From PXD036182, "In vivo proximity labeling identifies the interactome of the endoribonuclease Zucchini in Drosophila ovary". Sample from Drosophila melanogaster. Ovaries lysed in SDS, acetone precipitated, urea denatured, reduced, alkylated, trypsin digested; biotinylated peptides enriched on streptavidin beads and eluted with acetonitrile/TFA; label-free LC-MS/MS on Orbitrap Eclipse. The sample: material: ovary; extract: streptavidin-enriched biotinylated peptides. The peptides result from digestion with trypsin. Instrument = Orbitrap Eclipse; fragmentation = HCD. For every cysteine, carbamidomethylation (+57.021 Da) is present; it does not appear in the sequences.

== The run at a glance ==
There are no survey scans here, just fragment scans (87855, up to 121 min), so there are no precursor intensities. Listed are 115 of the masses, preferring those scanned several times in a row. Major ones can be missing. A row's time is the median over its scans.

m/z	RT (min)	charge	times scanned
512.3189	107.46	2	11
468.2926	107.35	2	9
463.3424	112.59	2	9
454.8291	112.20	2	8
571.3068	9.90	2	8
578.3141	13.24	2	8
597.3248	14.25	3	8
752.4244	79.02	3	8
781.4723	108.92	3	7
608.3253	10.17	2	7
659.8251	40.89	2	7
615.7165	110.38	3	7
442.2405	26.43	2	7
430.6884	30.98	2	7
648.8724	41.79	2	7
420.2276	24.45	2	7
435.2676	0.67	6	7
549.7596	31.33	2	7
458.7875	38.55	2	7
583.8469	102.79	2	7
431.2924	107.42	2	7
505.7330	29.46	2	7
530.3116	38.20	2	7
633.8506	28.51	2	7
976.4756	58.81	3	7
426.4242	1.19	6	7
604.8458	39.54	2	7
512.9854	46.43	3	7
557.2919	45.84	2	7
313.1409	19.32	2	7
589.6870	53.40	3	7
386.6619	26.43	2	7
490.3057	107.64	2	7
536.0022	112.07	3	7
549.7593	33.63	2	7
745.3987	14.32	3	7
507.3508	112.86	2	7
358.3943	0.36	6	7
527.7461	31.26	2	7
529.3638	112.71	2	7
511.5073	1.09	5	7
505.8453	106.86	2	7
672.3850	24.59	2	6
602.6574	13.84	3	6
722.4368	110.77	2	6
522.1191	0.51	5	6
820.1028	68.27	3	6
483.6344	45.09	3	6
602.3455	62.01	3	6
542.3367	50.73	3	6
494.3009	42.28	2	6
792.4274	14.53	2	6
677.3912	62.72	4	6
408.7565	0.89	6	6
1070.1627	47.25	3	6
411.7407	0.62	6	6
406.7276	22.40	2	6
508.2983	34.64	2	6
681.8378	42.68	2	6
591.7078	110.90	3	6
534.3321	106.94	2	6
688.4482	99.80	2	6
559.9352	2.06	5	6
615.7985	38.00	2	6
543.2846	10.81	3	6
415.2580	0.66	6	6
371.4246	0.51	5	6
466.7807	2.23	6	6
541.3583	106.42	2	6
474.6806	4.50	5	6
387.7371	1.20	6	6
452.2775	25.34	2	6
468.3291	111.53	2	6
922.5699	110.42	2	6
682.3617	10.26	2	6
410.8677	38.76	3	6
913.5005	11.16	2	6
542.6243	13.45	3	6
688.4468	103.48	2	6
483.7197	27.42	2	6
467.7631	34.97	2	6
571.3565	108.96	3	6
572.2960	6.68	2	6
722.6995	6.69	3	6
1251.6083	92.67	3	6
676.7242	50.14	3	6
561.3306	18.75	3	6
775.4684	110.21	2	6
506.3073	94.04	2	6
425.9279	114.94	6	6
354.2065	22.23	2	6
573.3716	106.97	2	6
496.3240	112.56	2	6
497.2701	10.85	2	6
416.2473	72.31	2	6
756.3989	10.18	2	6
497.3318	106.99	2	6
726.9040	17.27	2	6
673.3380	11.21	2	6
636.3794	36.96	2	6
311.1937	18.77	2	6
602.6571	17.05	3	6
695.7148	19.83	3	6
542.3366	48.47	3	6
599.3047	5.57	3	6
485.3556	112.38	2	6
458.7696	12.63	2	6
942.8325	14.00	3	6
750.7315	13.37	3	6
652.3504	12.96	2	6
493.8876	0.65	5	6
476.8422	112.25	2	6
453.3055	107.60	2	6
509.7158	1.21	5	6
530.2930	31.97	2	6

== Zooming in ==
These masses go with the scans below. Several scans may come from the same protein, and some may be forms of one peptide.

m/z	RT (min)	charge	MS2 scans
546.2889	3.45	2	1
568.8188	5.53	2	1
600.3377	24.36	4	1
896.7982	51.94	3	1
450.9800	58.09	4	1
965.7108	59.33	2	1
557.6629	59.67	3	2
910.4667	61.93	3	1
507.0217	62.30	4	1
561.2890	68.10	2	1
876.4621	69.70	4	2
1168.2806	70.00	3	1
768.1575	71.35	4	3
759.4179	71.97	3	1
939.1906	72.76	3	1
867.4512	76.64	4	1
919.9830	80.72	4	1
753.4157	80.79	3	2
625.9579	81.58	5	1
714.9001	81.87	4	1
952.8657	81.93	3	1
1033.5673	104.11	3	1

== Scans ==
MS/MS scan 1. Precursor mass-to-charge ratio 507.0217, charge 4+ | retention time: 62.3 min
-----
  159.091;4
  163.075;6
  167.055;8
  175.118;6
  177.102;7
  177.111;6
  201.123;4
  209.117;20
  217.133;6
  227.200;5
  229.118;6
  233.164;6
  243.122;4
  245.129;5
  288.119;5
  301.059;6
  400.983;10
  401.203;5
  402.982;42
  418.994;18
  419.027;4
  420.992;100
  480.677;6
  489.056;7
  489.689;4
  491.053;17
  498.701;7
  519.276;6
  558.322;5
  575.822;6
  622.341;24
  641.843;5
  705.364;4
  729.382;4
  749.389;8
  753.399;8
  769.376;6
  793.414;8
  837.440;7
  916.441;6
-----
Best hit: TADLVLMMLDATKPNVHR
How sure: fairly confident, 90%
Source protein: AT06125p (Dmel\CG6195, Q9VDV2)
Fragment annotation:
| m/z | ion |
|---|---|
| 175.118 | y1 |
| 288.119 | b3 |
| 401.203 | b4 |
| 519.276 | y9^2 |
| 575.822 | y10^2 |
| 622.341 | y5 |

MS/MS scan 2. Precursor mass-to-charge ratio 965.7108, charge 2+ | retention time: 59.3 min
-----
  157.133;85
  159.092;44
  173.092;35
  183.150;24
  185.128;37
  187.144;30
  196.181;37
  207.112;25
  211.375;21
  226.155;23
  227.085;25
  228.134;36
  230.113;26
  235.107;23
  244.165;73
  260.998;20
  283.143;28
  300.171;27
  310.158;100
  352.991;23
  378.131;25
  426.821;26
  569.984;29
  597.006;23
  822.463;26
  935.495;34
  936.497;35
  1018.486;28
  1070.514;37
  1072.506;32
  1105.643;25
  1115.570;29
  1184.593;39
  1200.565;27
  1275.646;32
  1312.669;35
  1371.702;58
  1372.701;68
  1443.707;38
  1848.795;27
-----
Best hit: unassigned

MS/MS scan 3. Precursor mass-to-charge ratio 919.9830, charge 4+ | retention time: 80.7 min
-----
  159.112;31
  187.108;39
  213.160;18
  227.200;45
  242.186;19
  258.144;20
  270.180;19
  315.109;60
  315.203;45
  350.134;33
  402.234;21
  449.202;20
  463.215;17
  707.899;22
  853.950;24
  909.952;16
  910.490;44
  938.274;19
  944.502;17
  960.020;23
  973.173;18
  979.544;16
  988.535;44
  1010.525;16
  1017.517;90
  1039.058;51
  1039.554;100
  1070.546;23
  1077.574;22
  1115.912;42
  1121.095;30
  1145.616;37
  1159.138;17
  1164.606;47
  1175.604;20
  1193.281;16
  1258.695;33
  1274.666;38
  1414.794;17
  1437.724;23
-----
Best hit: VSFDLSLARGLDYYTGVIYEGVLKGESATVASPAK
How sure: fairly confident, 90%
Source protein: histidine--tRNA ligase (HisRS, Q8IQX8)
Fragment annotation:
| m/z | ion |
|---|---|
| 159.112 | a2 |
| 187.108 | b2 |
| 213.160 | int(VI) |
| 242.186 | int(LK) |
| 258.144 | int(TGV) |
| 270.180 | int(GVI) |
| 315.203 | y3 |
| 350.134 | int(SFD) |
| 402.234 | y4 |
| 449.202 | b4 |
| 463.215 | int(SFDL) |
| 707.899 | y15^2 |
| 853.950 | y17^2 |
| 910.490 | y18^2 |
| 960.020 | y19^2 |
| 979.544 | y20-H2O^2 |
| 988.535 | y20^2 |
| 1017.517 | y11 |
| 1039.058 | y21^2 |
| 1039.554 | y21^2 M+1 |
| 1145.616 | y12 |
| 1193.281 | y34^3 |
| 1258.695 | y13 |
| 1274.666 | b12 |
| 1414.794 | y15 |
| 1437.724 | b13 |

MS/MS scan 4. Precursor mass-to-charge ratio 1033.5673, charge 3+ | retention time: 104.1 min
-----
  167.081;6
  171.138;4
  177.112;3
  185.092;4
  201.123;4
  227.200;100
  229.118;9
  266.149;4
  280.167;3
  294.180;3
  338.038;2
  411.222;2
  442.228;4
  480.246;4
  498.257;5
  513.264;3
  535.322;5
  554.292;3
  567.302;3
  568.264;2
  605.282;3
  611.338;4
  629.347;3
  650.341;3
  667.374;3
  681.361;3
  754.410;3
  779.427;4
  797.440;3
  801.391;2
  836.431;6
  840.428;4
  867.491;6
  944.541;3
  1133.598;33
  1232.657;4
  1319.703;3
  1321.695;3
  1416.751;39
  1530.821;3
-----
Best hit: no peptide assigned
Part of the spectrum fits: EVISSLSVSPSGLAQLLPSVPSIWDQLFK, 3+, precursor 1033.23. Ions: b2 229.118, y2 294.180, y4 535.322, b6 629.347, y6 836.431, y9 1133.598, y11 1319.703, y12 1416.751

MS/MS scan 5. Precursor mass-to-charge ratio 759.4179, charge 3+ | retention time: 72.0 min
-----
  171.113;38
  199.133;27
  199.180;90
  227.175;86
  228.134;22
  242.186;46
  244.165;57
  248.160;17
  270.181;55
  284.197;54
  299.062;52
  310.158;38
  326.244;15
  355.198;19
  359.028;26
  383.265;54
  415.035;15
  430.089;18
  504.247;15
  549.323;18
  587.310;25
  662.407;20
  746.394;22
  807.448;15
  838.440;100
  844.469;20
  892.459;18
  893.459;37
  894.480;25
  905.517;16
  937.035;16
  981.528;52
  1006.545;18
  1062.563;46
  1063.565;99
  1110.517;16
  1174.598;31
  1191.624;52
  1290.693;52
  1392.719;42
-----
Best hit: VALIGFPSVGK(bio)STMLSTLTK
How sure: fairly confident, 85%
Source protein: AT06125p (Dmel\CG6195, Q9VDV2)
Fragment annotation:
| m/z | ion |
|---|---|
| 171.113 | b2 |
| 248.160 | y2 |
| 284.197 | b3 |
| 549.323 | y5 |
| 662.407 | y6 |
| 746.394 | y12^2 |
| 838.440 | y14^2 |
| 981.528 | y9 |
| 1392.719 | y11 |

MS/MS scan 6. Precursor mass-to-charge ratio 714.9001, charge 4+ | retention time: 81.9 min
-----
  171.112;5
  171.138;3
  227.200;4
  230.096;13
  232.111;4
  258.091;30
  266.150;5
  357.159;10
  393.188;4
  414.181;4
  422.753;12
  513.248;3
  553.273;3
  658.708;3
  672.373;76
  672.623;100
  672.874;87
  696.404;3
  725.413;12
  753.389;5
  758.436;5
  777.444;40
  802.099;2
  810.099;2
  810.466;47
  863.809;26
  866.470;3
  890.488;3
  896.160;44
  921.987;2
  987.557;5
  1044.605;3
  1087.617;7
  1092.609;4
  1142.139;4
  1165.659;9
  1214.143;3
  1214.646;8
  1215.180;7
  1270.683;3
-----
Best hit: AVPCVGVSIGVERIFSVLEARAAASGLK
How sure: fairly confident, 90%
Source protein: histidine--tRNA ligase (HisRS, Q8IQX8)
Fragment annotation:
| m/z | ion |
|---|---|
| 171.112 | b2 |
| 357.159 | int(VPC) |
| 414.181 | int(PCVG) |
| 422.753 | y9^2 |
| 513.248 | int(PCVGV) |
| 658.708 | y19^3 |
| 672.373 | y26^4 |
| 672.623 | y26^4 M+1 |
| 672.874 | y26^4 M+2 |
| 696.404 | y20^3 |
| 725.413 | y21^3 |
| 758.436 | y22^3 |
| 777.444 | y23^3 |
| 810.466 | y24^3 |
| 863.809 | y25^3 |
| 866.470 | b26^3 |
| 896.160 | y26^3 |
| 987.557 | y19^2 |
| 1087.617 | y21^2 |
| 1165.659 | y23^2 |
| 1270.683 | b25^2 |

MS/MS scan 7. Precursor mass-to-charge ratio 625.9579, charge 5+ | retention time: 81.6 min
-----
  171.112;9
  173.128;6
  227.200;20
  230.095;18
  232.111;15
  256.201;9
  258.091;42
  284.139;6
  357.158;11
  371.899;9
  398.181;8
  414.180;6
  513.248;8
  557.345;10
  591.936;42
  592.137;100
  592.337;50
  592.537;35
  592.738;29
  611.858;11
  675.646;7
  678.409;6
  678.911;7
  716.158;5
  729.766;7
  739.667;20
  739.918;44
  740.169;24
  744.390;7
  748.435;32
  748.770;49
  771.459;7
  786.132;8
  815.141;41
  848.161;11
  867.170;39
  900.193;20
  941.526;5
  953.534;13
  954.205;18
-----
Relative to scan 6, the neutral mass is about 269.18 Da heavier. Shared peaks include scan 6's b2. Shifted by that mass, divided by the ion's charge: that scan's y9^2 to 557.345 (y11^2 here), y19^3 to 748.435 (y21^3 here), y20^3 to 786.132 (y22^3 here), y21^3 to 815.141 (y23^3 here), y22^3 to 848.161 (y24^3 here).
Best hit: AVPCVGVSIGVERIFSVLEARAAASGLKLR
How sure: fairly confident, 90%
Source protein: histidine--tRNA ligase (HisRS, Q8IQX8)
Fragment annotation:
| m/z | ion |
|---|---|
| 171.112 | b2 |
| 357.158 | int(VPC) |
| 371.899 | y11^3 |
| 414.180 | int(PCVG) |
| 513.248 | int(PCVGV) |
| 557.345 | y11^2 |
| 591.936 | y28^5 |
| 592.137 | y28^5 M+1 |
| 592.337 | y28^5 M+2 |
| 592.537 | y28^5 M+3 |
| 678.409 | y13^2 |
| 678.911 | y13^2 M+1 |
| 748.435 | y21^3 |
| 748.770 | y21^3 M+1 |
| 771.459 | y15^2 |
| 786.132 | y22^3 |
| 815.141 | y23^3 |
| 848.161 | y24^3 |
| 867.170 | y25^3 |
| 900.193 | y26^3 |
| 953.534 | y27^3 |

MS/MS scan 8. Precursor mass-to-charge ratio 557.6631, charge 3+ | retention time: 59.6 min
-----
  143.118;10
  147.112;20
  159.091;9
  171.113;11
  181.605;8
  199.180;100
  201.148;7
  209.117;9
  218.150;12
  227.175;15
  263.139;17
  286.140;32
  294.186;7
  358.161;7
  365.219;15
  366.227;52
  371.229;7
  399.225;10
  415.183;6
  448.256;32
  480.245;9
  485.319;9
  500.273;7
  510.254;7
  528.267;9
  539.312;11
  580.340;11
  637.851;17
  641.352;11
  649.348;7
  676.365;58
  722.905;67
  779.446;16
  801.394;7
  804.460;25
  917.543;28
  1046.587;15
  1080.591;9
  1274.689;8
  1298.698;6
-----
Best hit: LIGLDLELKPVDFAK
How sure: confident, 99%
Source protein: Glutathione S transferase E13, isoform A (GstE13, Q7JVI6)
Fragment annotation:
| m/z | ion |
|---|---|
| 143.118 | int(IG-CO) |
| 147.112 | y1 |
| 171.113 | int(IG) |
| 199.180 | a2 |
| 218.150 | y2 |
| 227.175 | b2 |
| 286.140 | int(GLD) |
| 358.161 | int(DLE) |
| 365.219 | y3 |
| 371.229 | int(ELK) |
| 399.225 | int(IGLD) |
| 480.245 | y4 |
| 580.340 | y10^2 |
| 637.851 | y11^2 |
| 676.365 | y6 |
| 722.905 | y13^2 |
| 779.446 | y14^2 |
| 804.460 | y7 |
| 917.543 | y8 |
| 1046.587 | y9 |
| 1274.689 | y11 |

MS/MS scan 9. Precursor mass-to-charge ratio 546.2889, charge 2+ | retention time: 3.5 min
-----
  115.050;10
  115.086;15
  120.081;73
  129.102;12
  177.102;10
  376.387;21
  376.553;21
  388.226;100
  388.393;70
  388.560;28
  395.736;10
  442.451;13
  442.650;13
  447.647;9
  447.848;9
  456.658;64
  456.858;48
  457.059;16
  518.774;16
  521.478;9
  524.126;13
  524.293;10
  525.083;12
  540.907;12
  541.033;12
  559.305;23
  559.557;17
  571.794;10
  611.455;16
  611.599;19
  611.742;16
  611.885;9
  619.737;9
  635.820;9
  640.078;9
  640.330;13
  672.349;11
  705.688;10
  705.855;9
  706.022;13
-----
Best hit: no confident match

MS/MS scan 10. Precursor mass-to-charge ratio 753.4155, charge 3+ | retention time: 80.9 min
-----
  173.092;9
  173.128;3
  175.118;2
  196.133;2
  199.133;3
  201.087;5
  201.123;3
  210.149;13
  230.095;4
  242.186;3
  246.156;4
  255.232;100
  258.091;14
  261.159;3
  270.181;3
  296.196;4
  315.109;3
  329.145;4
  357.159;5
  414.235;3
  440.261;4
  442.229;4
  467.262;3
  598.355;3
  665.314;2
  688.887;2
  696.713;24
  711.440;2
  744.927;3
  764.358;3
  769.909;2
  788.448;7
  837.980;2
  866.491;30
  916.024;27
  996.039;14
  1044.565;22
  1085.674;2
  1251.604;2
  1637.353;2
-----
Against scan 6, this peptide measures about 598.35 Da lighter. Moved by the same mass, divided by the ion's charge: that scan's y21^2 to 788.448 (y14^2 here), y23^2 to 866.491 (y16^2 here), y26^3 to 696.713 (y19^3 here).
Best hit: AVPCVGVSIGVERIFSVLEAR
How sure: fairly confident, 90%
Source protein: histidine--tRNA ligase (HisRS, Q8IQX8)
Fragment annotation:
| m/z | ion |
|---|---|
| 175.118 | y1 |
| 246.156 | y2 |
| 270.181 | int(IGV) |
| 357.159 | int(VPC) |
| 696.713 | y19^3 |
| 744.927 | y13^2 |
| 788.448 | y14^2 |
| 837.980 | y15^2 |
| 866.491 | y16^2 |
| 916.024 | y17^2 |
| 996.039 | y18^2 |
| 1044.565 | y19^2 |

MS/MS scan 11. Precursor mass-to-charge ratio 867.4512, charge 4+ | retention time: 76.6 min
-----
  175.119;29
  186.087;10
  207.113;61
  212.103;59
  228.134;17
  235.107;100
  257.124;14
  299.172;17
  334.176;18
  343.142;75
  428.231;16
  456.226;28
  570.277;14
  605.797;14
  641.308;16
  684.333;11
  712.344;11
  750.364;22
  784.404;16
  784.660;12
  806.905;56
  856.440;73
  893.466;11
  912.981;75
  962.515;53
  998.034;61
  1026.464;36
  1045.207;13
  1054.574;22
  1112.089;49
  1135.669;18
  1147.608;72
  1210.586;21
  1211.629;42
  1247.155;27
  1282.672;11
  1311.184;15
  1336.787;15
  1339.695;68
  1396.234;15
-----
Best hit: SFVPNMIGGAAQADLAVLVISARKGEFETGFDR
How sure: confident, 99%
Source protein: Elongation factor 1 alpha-like factor (eRF3, P91944)
Fragment annotation:
| m/z | ion |
|---|---|
| 175.119 | y1 |
| 186.087 | int(GGA) |
| 207.113 | a2 |
| 212.103 | int(PN) |
| 228.134 | int(IGG) |
| 235.107 | b2 |
| 257.124 | int(GGAA) |
| 299.172 | int(IGGA) |
| 334.176 | b3 |
| 343.142 | int(PNM) |
| 456.226 | int(PNMI) |
| 750.364 | y13^2 |
| 806.905 | y14^2 |
| 856.440 | y15^2 |
| 893.466 | y26^3 |
| 912.981 | y16^2 |
| 962.515 | y17^2 |
| 998.034 | y18^2 |
| 1045.207 | y30^3 |
| 1054.574 | y19^2 |
| 1112.089 | y20^2 |
| 1147.608 | y21^2 |
| 1211.629 | y22^2 |
| 1247.155 | y23^2 |
| 1282.672 | y24^2 |
| 1311.184 | y25^2 |
| 1339.695 | y26^2 |
| 1396.234 | y27^2 |

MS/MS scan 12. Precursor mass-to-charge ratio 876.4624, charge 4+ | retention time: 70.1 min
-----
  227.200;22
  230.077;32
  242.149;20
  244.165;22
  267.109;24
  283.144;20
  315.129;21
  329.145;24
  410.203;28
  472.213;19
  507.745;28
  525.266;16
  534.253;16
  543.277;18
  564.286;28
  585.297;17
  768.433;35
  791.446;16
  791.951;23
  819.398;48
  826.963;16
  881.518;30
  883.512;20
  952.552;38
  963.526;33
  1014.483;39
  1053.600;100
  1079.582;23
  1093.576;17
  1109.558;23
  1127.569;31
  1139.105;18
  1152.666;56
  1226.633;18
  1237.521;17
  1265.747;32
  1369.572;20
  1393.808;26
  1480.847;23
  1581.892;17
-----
Best hit: SGTSPISQQQLVTSYCLATSGALVTALSLNHAVK
How sure: fairly confident, 90%
Source protein: Sideroflexin-1-3 (Sfxn1-3, Q9VN13)
Fragment annotation:
| m/z | ion |
|---|---|
| 242.149 | int(QL) |
| 315.129 | b4-H2O |
| 472.213 | int(SQQQ) |
| 525.266 | b6-H2O |
| 543.277 | b6 |
| 768.433 | y7 |
| 791.446 | y16^2 |
| 791.951 | y16^2 M+1 |
| 826.963 | y17^2 |
| 881.518 | y8 |
| 883.512 | y18^2 |
| 952.552 | y9 |
| 963.526 | y19^2 |
| 1014.483 | b10 |
| 1053.600 | y10 |
| 1079.582 | y21-H2O^2 |
| 1109.558 | b11-H2O |
| 1127.569 | b11 |
| 1139.105 | y22^2 |
| 1152.666 | y11 |
| 1226.633 | b12 |
| 1265.747 | y12 |
| 1393.808 | y14 |
| 1480.847 | y15 |
| 1581.892 | y16 |

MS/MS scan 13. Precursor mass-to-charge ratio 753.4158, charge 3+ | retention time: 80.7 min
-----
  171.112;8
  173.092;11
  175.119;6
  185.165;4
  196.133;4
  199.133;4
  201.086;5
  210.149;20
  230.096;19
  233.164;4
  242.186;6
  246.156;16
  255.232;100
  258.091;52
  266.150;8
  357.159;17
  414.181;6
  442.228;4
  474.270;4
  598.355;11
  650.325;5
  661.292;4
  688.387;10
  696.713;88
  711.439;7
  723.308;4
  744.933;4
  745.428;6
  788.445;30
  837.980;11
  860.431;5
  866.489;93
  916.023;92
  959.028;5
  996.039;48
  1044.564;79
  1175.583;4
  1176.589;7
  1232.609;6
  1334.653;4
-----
Same precursor as scan 10 and at about the same time. The peaks in common include that scan's y13^2, y14^2, y15^2, y16^2, y17^2, y18^2, y19^2 and y19^3.
Best hit: AVPCVGVSIGVERIFSVLEAR
How sure: confident, 99%
Source protein: histidine--tRNA ligase (HisRS, Q8IQX8)
Fragment annotation:
| m/z | ion |
|---|---|
| 171.112 | b2 |
| 173.092 | int(EA-CO) |
| 175.119 | y1 |
| 201.086 | int(EA) |
| 230.096 | int(PC-CO) |
| 246.156 | y2 |
| 258.091 | int(PC) |
| 357.159 | int(VPC) |
| 414.181 | int(PCVG) |
| 688.387 | y12^2 |
| 696.713 | y19^3 |
| 744.933 | y13^2 |
| 745.428 | y13^2 M+1 |
| 788.445 | y14^2 |
| 837.980 | y15^2 |
| 866.489 | y16^2 |
| 916.023 | y17^2 |
| 996.039 | y18^2 |
| 1044.564 | y19^2 |

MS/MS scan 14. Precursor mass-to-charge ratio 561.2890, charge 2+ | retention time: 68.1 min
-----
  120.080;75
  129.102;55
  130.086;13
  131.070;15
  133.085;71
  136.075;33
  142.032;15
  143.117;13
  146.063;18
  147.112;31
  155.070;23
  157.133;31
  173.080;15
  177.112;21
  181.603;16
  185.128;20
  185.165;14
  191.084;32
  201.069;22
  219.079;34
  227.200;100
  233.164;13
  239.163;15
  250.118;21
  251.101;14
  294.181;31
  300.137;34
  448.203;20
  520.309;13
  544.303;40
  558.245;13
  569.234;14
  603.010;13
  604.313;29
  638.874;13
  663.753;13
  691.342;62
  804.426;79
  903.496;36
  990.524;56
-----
Best hit: MSVLSYFFK
How sure: confident, 99%
Source protein: Thioredoxin-related transmembrane protein 1 (Dmel\CG5554, A0A0B4LHC9)
Fragment annotation:
| m/z | ion |
|---|---|
| 120.080 | Imm-F |
| 129.102 | y1-H2O |
| 130.086 | y1-NH3 |
| 136.075 | Imm-Y |
| 147.112 | y1 |
| 191.084 | a2 |
| 201.069 | b2-H2O |
| 219.079 | b2 |
| 251.101 | int(SY) |
| 294.181 | y2 |
| 300.137 | b3-H2O |
| 604.313 | y4 |
| 691.342 | y5 |
| 804.426 | y6 |
| 903.496 | y7 |
| 990.524 | y8 |

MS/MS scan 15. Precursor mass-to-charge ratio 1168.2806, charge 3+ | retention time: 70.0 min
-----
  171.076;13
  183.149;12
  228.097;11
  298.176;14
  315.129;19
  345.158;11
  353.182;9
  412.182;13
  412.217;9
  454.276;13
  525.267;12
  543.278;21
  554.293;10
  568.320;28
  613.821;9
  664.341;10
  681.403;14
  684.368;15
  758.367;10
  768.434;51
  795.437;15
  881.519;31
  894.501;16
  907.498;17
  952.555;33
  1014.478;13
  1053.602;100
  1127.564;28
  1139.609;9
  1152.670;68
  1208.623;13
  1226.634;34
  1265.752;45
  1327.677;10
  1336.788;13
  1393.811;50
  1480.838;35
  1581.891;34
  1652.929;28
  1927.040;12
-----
Same neutral mass as scan 12, at another charge and at about the same time. Shared peaks include scan 12's y8, y9, y10, y11, y12, y14, y15 and y16.
Best hit: SGTSPISQQQLVTSYCLATSGALVTALSLNHAVK
How sure: confident, 99%
Source protein: Sideroflexin-1-3 (Sfxn1-3, Q9VN13)
Fragment annotation:
| m/z | ion |
|---|---|
| 228.097 | b3-H2O |
| 298.176 | int(SPI) |
| 315.129 | b4-H2O |
| 345.158 | int(CLA) |
| 412.182 | b5-H2O |
| 454.276 | y4 |
| 525.267 | b6-H2O |
| 543.278 | b6 |
| 554.293 | int(PISQQ) |
| 568.320 | y5 |
| 681.403 | y6 |
| 758.367 | b8 |
| 768.434 | y7 |
| 881.519 | y8 |
| 952.555 | y9 |
| 1014.478 | b10 |
| 1053.602 | y10 |
| 1127.564 | b11 |
| 1152.670 | y11 |
| 1208.623 | b12-H2O |
| 1226.634 | b12 |
| 1265.752 | y12 |
| 1327.677 | b13 |
| 1336.788 | y13 |
| 1393.811 | y14 |
| 1480.838 | y15 |
| 1581.891 | y16 |
| 1652.929 | y17 |

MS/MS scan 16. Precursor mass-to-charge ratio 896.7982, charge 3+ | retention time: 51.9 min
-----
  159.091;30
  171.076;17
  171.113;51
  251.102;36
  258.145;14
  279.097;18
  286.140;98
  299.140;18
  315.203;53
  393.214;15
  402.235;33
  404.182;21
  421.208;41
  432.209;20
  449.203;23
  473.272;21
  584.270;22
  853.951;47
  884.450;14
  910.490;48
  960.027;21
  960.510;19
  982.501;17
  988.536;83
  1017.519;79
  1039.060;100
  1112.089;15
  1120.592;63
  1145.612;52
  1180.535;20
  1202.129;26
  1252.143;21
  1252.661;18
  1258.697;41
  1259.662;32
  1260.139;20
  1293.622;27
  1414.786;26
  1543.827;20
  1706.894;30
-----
Relative to scan 3, this peptide measures about 988.53 Da lighter. The peaks in common include scan 3's y12, y13, y15, y17^2, y18^2, y19^2, y20^2 and y21^2. Shifted by that mass: scan 3's b12 to 286.140 (b3 here), b13 to 449.203 (b4 here).
Best hit: GLDYYTGVIYEGVLKGESATVASPAK
How sure: confident, 99%
Source protein: histidine--tRNA ligase (HisRS, Q8IQX8)
Fragment annotation:
| m/z | ion |
|---|---|
| 171.113 | b2 |
| 251.102 | int(DY-CO) |
| 258.145 | a3 |
| 279.097 | int(DY) |
| 286.140 | b3 |
| 315.203 | y3 |
| 402.235 | y4 |
| 421.208 | a4 |
| 449.203 | b4 |
| 473.272 | y5 |
| 853.951 | y17^2 |
| 910.490 | y18^2 |
| 960.027 | y19^2 |
| 988.536 | y20^2 |
| 1017.519 | y11 |
| 1039.060 | y21^2 |
| 1112.089 | y22-NH3^2 |
| 1120.592 | y22^2 |
| 1145.612 | y12 |
| 1202.129 | y23^2 |
| 1258.697 | y13 |
| 1414.786 | y15 |
| 1543.827 | y16 |
| 1706.894 | y17 |

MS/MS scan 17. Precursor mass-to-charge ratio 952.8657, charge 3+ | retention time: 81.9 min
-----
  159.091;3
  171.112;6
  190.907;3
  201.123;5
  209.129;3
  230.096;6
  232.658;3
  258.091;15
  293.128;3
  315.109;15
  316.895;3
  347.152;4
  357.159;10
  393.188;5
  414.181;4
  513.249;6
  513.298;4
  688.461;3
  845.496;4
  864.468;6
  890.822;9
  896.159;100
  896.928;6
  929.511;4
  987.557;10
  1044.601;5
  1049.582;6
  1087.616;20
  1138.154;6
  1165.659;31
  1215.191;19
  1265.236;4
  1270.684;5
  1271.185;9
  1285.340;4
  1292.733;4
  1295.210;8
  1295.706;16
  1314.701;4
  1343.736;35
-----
The same neutral mass as scan 6, in a different charge state and at about the same time. Shared peaks include that scan's b2, b25^2, y19^2, y21^2, y23^2 and y26^3.
Best hit: AVPCVGVSIGVERIFSVLEARAAASGLK
How sure: fairly confident, 90%
Source protein: histidine--tRNA ligase (HisRS, Q8IQX8)
Fragment annotation:
| m/z | ion |
|---|---|
| 171.112 | b2 |
| 357.159 | int(VPC) |
| 414.181 | int(PCVG) |
| 513.249 | int(PCVGV) |
| 896.159 | y26^3 |
| 987.557 | y19^2 |
| 1087.616 | y21^2 |
| 1165.659 | y23^2 |
| 1215.191 | y24^2 |
| 1270.684 | b25^2 |
| 1271.185 | b25^2 M+1 |
| 1295.210 | y25^2 |
| 1295.706 | y25^2 M+1 |
| 1343.736 | y26^2 |

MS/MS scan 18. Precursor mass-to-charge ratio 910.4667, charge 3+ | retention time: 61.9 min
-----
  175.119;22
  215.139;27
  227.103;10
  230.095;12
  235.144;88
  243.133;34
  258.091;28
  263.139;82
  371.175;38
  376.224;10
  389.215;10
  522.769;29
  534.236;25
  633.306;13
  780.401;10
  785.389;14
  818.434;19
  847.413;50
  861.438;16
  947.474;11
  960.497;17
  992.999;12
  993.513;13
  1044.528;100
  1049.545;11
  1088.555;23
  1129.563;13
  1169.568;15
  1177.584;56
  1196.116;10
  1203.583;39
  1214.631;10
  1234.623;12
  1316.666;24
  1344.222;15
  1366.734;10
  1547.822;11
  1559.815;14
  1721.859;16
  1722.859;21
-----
Best hit: VYLPCLYVYNKIDQISIEEVDR
How sure: confident, 99%
Source protein: AT06125p (Dmel\CG6195, Q9VDV2)
Fragment annotation:
| m/z | ion |
|---|---|
| 175.119 | y1 |
| 215.139 | int(IE-CO) |
| 230.095 | int(PC-CO) |
| 235.144 | a2 |
| 243.133 | int(IE) |
| 258.091 | int(PC) |
| 263.139 | b2 |
| 371.175 | int(LPC) |
| 376.224 | b3 |
| 389.215 | y3 |
| 534.236 | int(YLPC) |
| 633.306 | b5 |
| 785.389 | y19^3 |
| 847.413 | y7 |
| 861.438 | y14^2 |
| 960.497 | y8 |
| 1088.555 | y9 |
| 1177.584 | y19^2 |
| 1203.583 | y10 |
| 1316.666 | y11 |
| 1721.859 | y14 |
| 1722.859 | y14 M+1 |

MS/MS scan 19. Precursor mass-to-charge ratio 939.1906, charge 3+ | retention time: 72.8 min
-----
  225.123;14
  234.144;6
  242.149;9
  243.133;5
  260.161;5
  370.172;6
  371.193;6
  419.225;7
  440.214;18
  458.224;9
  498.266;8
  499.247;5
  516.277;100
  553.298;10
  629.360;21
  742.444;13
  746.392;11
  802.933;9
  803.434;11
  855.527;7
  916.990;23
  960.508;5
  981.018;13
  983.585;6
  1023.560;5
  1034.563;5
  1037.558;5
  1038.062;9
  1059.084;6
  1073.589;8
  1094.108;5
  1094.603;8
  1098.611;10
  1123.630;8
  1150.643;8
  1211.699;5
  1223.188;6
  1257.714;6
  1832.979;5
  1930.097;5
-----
Best hit: (ac)-SLQSIKYSRGSLEILDQLLLPGQSK
How sure: confident, 99%
Source protein: Methylthioribose-1-phosphate isomerase (CG11334, Q9V9X4)
Fragment annotation:
| m/z | ion |
|---|---|
| 225.123 | b2-H2O |
| 234.144 | y2 |
| 242.149 | int(LQ) |
| 243.133 | b2 |
| 370.172 | int(PGQS) |
| 371.193 | b3 |
| 419.225 | y4 |
| 440.214 | b4-H2O |
| 458.224 | b4 |
| 498.266 | y5-H2O |
| 499.247 | y5-NH3 |
| 516.277 | y5 |
| 553.298 | b9^2 |
| 629.360 | y6 |
| 742.444 | y7 |
| 746.392 | b13^2 |
| 802.933 | b14^2 |
| 803.434 | b14^2 M+1 |
| 855.527 | y8 |
| 916.990 | b16^2 |
| 981.018 | b17^2 |
| 983.585 | y9 |
| 1037.558 | b18^2 |
| 1038.062 | b18^2 M+1 |
| 1059.084 | y19^2 |
| 1094.108 | b19^2 |
| 1094.603 | b19^2 M+1 |
| 1098.611 | y10 |
| 1150.643 | b20^2 |
| 1211.699 | y11 |
| 1223.188 | y22^2 |
| 1832.979 | b16 |

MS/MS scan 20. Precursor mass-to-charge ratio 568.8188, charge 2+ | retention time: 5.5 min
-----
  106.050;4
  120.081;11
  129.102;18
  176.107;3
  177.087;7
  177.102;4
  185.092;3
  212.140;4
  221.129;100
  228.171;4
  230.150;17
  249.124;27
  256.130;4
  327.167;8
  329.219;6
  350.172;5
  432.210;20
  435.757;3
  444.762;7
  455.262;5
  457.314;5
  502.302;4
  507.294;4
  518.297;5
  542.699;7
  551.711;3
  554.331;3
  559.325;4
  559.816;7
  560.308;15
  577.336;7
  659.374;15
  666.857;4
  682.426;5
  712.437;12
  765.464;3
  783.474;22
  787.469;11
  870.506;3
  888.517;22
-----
Best hit: FTTKAKTDPK
How sure: doubtful, 35%
Source protein: IP03705p (GABA-B-R1, Q9V3Q9), if the peptide is right
Fragment annotation:
| m/z | ion |
|---|---|
| 120.081 | Imm-F |
| 129.102 | y1-H2O |
| 212.140 | int(TK-H2O) |
| 221.129 | a2 |
| 230.150 | int(TK) |
| 249.124 | b2 |
| 350.172 | b3 |
| 435.757 | y8-H2O^2 |
| 444.762 | y8^2 |
| 559.816 | parent-H2O^2 |
| 560.308 | parent-NH3^2 |
| 659.374 | y6 |
| 787.469 | y7 |
| 870.506 | y8-H2O |
| 888.517 | y8 |

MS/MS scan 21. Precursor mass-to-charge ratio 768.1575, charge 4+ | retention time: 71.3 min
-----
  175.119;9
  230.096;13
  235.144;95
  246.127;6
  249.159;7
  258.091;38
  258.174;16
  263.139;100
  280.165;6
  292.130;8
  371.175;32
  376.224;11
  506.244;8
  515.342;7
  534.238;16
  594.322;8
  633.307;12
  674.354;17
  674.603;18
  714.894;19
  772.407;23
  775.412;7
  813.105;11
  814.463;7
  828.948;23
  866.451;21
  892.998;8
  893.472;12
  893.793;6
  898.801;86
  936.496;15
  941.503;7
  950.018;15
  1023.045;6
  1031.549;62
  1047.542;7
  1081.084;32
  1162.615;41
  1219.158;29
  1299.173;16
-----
Against scan 18, this peptide measures about 340.22 Da heavier. Shared peaks include scan 18's b2, b3, b5 and y1. Shifted by that mass, divided by the ion's charge: that scan's y14^2 to 1031.549 (y17^2 here), y19^3 to 898.801 (y22^3 here).
Best hit: VYLPCLYVYNKIDQISIEEVDRLAR
How sure: confident, 99%
Source protein: AT06125p (Dmel\CG6195, Q9VDV2)
Fragment annotation:
| m/z | ion |
|---|---|
| 175.119 | y1 |
| 230.096 | int(PC-CO) |
| 235.144 | a2 |
| 258.091 | int(PC) |
| 258.174 | y4^2 |
| 263.139 | b2 |
| 371.175 | int(LPC) |
| 376.224 | b3 |
| 515.342 | y4 |
| 534.238 | int(YLPC) |
| 594.322 | y10^2 |
| 633.307 | b5 |
| 674.354 | y22^4 |
| 674.603 | y22^4 M+1 |
| 714.894 | y12^2 |
| 772.407 | y13^2 |
| 775.412 | y19^3 |
| 813.105 | y20^3 |
| 828.948 | y14^2 |
| 866.451 | y21^3 |
| 892.998 | y15^2 |
| 898.801 | y22^3 |
| 936.496 | y23^3 |
| 941.503 | y16-NH3^2 |
| 950.018 | y16^2 |
| 1023.045 | y17-NH3^2 |
| 1031.549 | y17^2 |
| 1081.084 | y18^2 |
| 1162.615 | y19^2 |
| 1219.158 | y20^2 |
| 1299.173 | y21^2 |

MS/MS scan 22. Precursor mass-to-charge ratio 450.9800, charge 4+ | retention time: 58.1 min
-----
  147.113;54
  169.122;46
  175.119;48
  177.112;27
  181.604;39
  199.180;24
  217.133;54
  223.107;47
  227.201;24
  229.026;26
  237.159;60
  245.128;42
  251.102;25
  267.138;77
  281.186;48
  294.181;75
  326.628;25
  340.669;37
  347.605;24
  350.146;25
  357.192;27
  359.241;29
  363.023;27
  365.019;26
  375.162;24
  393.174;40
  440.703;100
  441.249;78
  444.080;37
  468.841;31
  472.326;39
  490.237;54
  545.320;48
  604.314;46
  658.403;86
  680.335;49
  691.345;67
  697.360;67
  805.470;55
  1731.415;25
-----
Relative to scan 14, the neutral mass is about 679.33 Da heavier. Shared peaks include scan 14's y1, y2, y4 and y5.
Best hit: KPDTTHMSVLSYFFK
How sure: fairly confident, 90%
Source protein: Thioredoxin-related transmembrane protein 1 (Dmel\CG5554, A0A0B4LHC9)
Fragment annotation:
| m/z | ion |
|---|---|
| 147.113 | y1 |
| 294.181 | y2 |
| 340.669 | b6^2 |
| 440.703 | b8-H2O^2 |
| 441.249 | y3 |
| 490.237 | b9-H2O^2 |
| 604.314 | y4 |
| 680.335 | b6 |
| 691.345 | y5 |

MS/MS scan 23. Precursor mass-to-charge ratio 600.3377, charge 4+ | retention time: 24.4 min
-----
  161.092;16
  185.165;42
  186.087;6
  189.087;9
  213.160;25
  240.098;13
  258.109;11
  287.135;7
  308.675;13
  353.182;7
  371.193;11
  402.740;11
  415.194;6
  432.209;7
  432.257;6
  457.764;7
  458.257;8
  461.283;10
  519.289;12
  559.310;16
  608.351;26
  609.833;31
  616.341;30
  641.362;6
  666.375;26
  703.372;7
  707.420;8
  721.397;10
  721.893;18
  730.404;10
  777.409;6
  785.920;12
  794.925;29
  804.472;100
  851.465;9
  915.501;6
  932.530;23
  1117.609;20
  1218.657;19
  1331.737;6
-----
Best hit: VAKDVQVQVAKIDVTTSPSLSGR
How sure: tentative, 60%
Source protein: Thioredoxin-related transmembrane protein 1 (Dmel\CG5554, A0A0B4LHC9), if the peptide is right
Fragment annotation:
| m/z | ion |
|---|---|
| 308.675 | y6^2 |
| 432.257 | y4 |
| 519.289 | y5 |
| 616.341 | y6 |
| 641.362 | b6 |
| 703.372 | y7 |
| 851.465 | b8-NH3 |
Probably co-isolated: VLEQLTGQQPVFSKAR, 3+, precursor 601.00. Ions: b2 213.160, y4 461.283, y5 608.351, y6 707.420, y7 804.472, y8 932.530, y10 1117.609, y11 1218.657, y12 1331.737

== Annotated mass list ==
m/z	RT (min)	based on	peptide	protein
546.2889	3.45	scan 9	unknown	-
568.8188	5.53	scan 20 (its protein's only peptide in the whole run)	FTTKAKTDPK (only a guess)	GABA-B-R1, if the peptide is right (rests on one peptide)
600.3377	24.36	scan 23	VAKDVQVQVAKIDVTTSPSLSGR (uncertain)	Thioredoxin-related transmembrane protein 1 (A0A0B4LHC9), if the peptide is right
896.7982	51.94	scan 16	GLDYYTGVIYEGVLKGESATVASPAK	HisRS
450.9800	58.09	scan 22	KPDTTHMSVLSYFFK	Thioredoxin-related transmembrane protein 1 (A0A0B4LHC9)
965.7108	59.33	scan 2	unknown	-
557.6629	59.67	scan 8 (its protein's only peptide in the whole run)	LIGLDLELKPVDFAK	GstE13 (rests on one peptide)
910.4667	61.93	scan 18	VYLPCLYVYNKIDQISIEEVDR	AT06125p (Q9VDV2)
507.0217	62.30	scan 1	TADLVLMMLDATKPNVHR	AT06125p (Q9VDV2)
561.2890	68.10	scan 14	MSVLSYFFK	Thioredoxin-related transmembrane protein 1 (A0A0B4LHC9)
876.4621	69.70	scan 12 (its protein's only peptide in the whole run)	SGTSPISQQQLVTSYCLATSGALVTALSLNHAVK	Sfxn1-3 (rests on one peptide)
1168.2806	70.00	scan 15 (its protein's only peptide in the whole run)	SGTSPISQQQLVTSYCLATSGALVTALSLNHAVK	Sfxn1-3 (rests on one peptide)
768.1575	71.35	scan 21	VYLPCLYVYNKIDQISIEEVDRLAR	AT06125p (Q9VDV2)
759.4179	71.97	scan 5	VALIGFPSVGK(bio)STMLSTLTK	AT06125p (Q9VDV2)
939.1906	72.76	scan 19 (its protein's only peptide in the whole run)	(ac)-SLQSIKYSRGSLEILDQLLLPGQSK	CG11334 (rests on one peptide)
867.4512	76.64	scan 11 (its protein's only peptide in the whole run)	SFVPNMIGGAAQADLAVLVISARKGEFETGFDR	eRF3 (rests on one peptide)
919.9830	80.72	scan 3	VSFDLSLARGLDYYTGVIYEGVLKGESATVASPAK	HisRS
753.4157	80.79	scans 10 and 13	AVPCVGVSIGVERIFSVLEAR	HisRS
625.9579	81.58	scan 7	AVPCVGVSIGVERIFSVLEARAAASGLKLR	HisRS
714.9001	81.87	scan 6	AVPCVGVSIGVERIFSVLEARAAASGLK	HisRS
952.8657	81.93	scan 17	AVPCVGVSIGVERIFSVLEARAAASGLK	HisRS
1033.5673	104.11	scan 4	unknown	-

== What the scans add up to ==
- Scans 1, 5, 18 and 21: 4 peptides of AT06125p (Dmel\CG6195, Q9VDV2). These scans cover residues 64-83, 138-155 and 236-260 of its 363 residues.
- Scans 3, 6, 7, 10, 13, 16 and 17: 5 peptides of histidine--tRNA ligase (HisRS, Q8IQX8). These scans cover residues 363-397 and 434-463 of its 564 residues.
- Scans 14 and 22: 2 peptides of Thioredoxin-related transmembrane protein 1 (Dmel\CG5554, A0A0B4LHC9). These scans cover residues 150-164 of its 330 residues. Scan 23 may belong here too.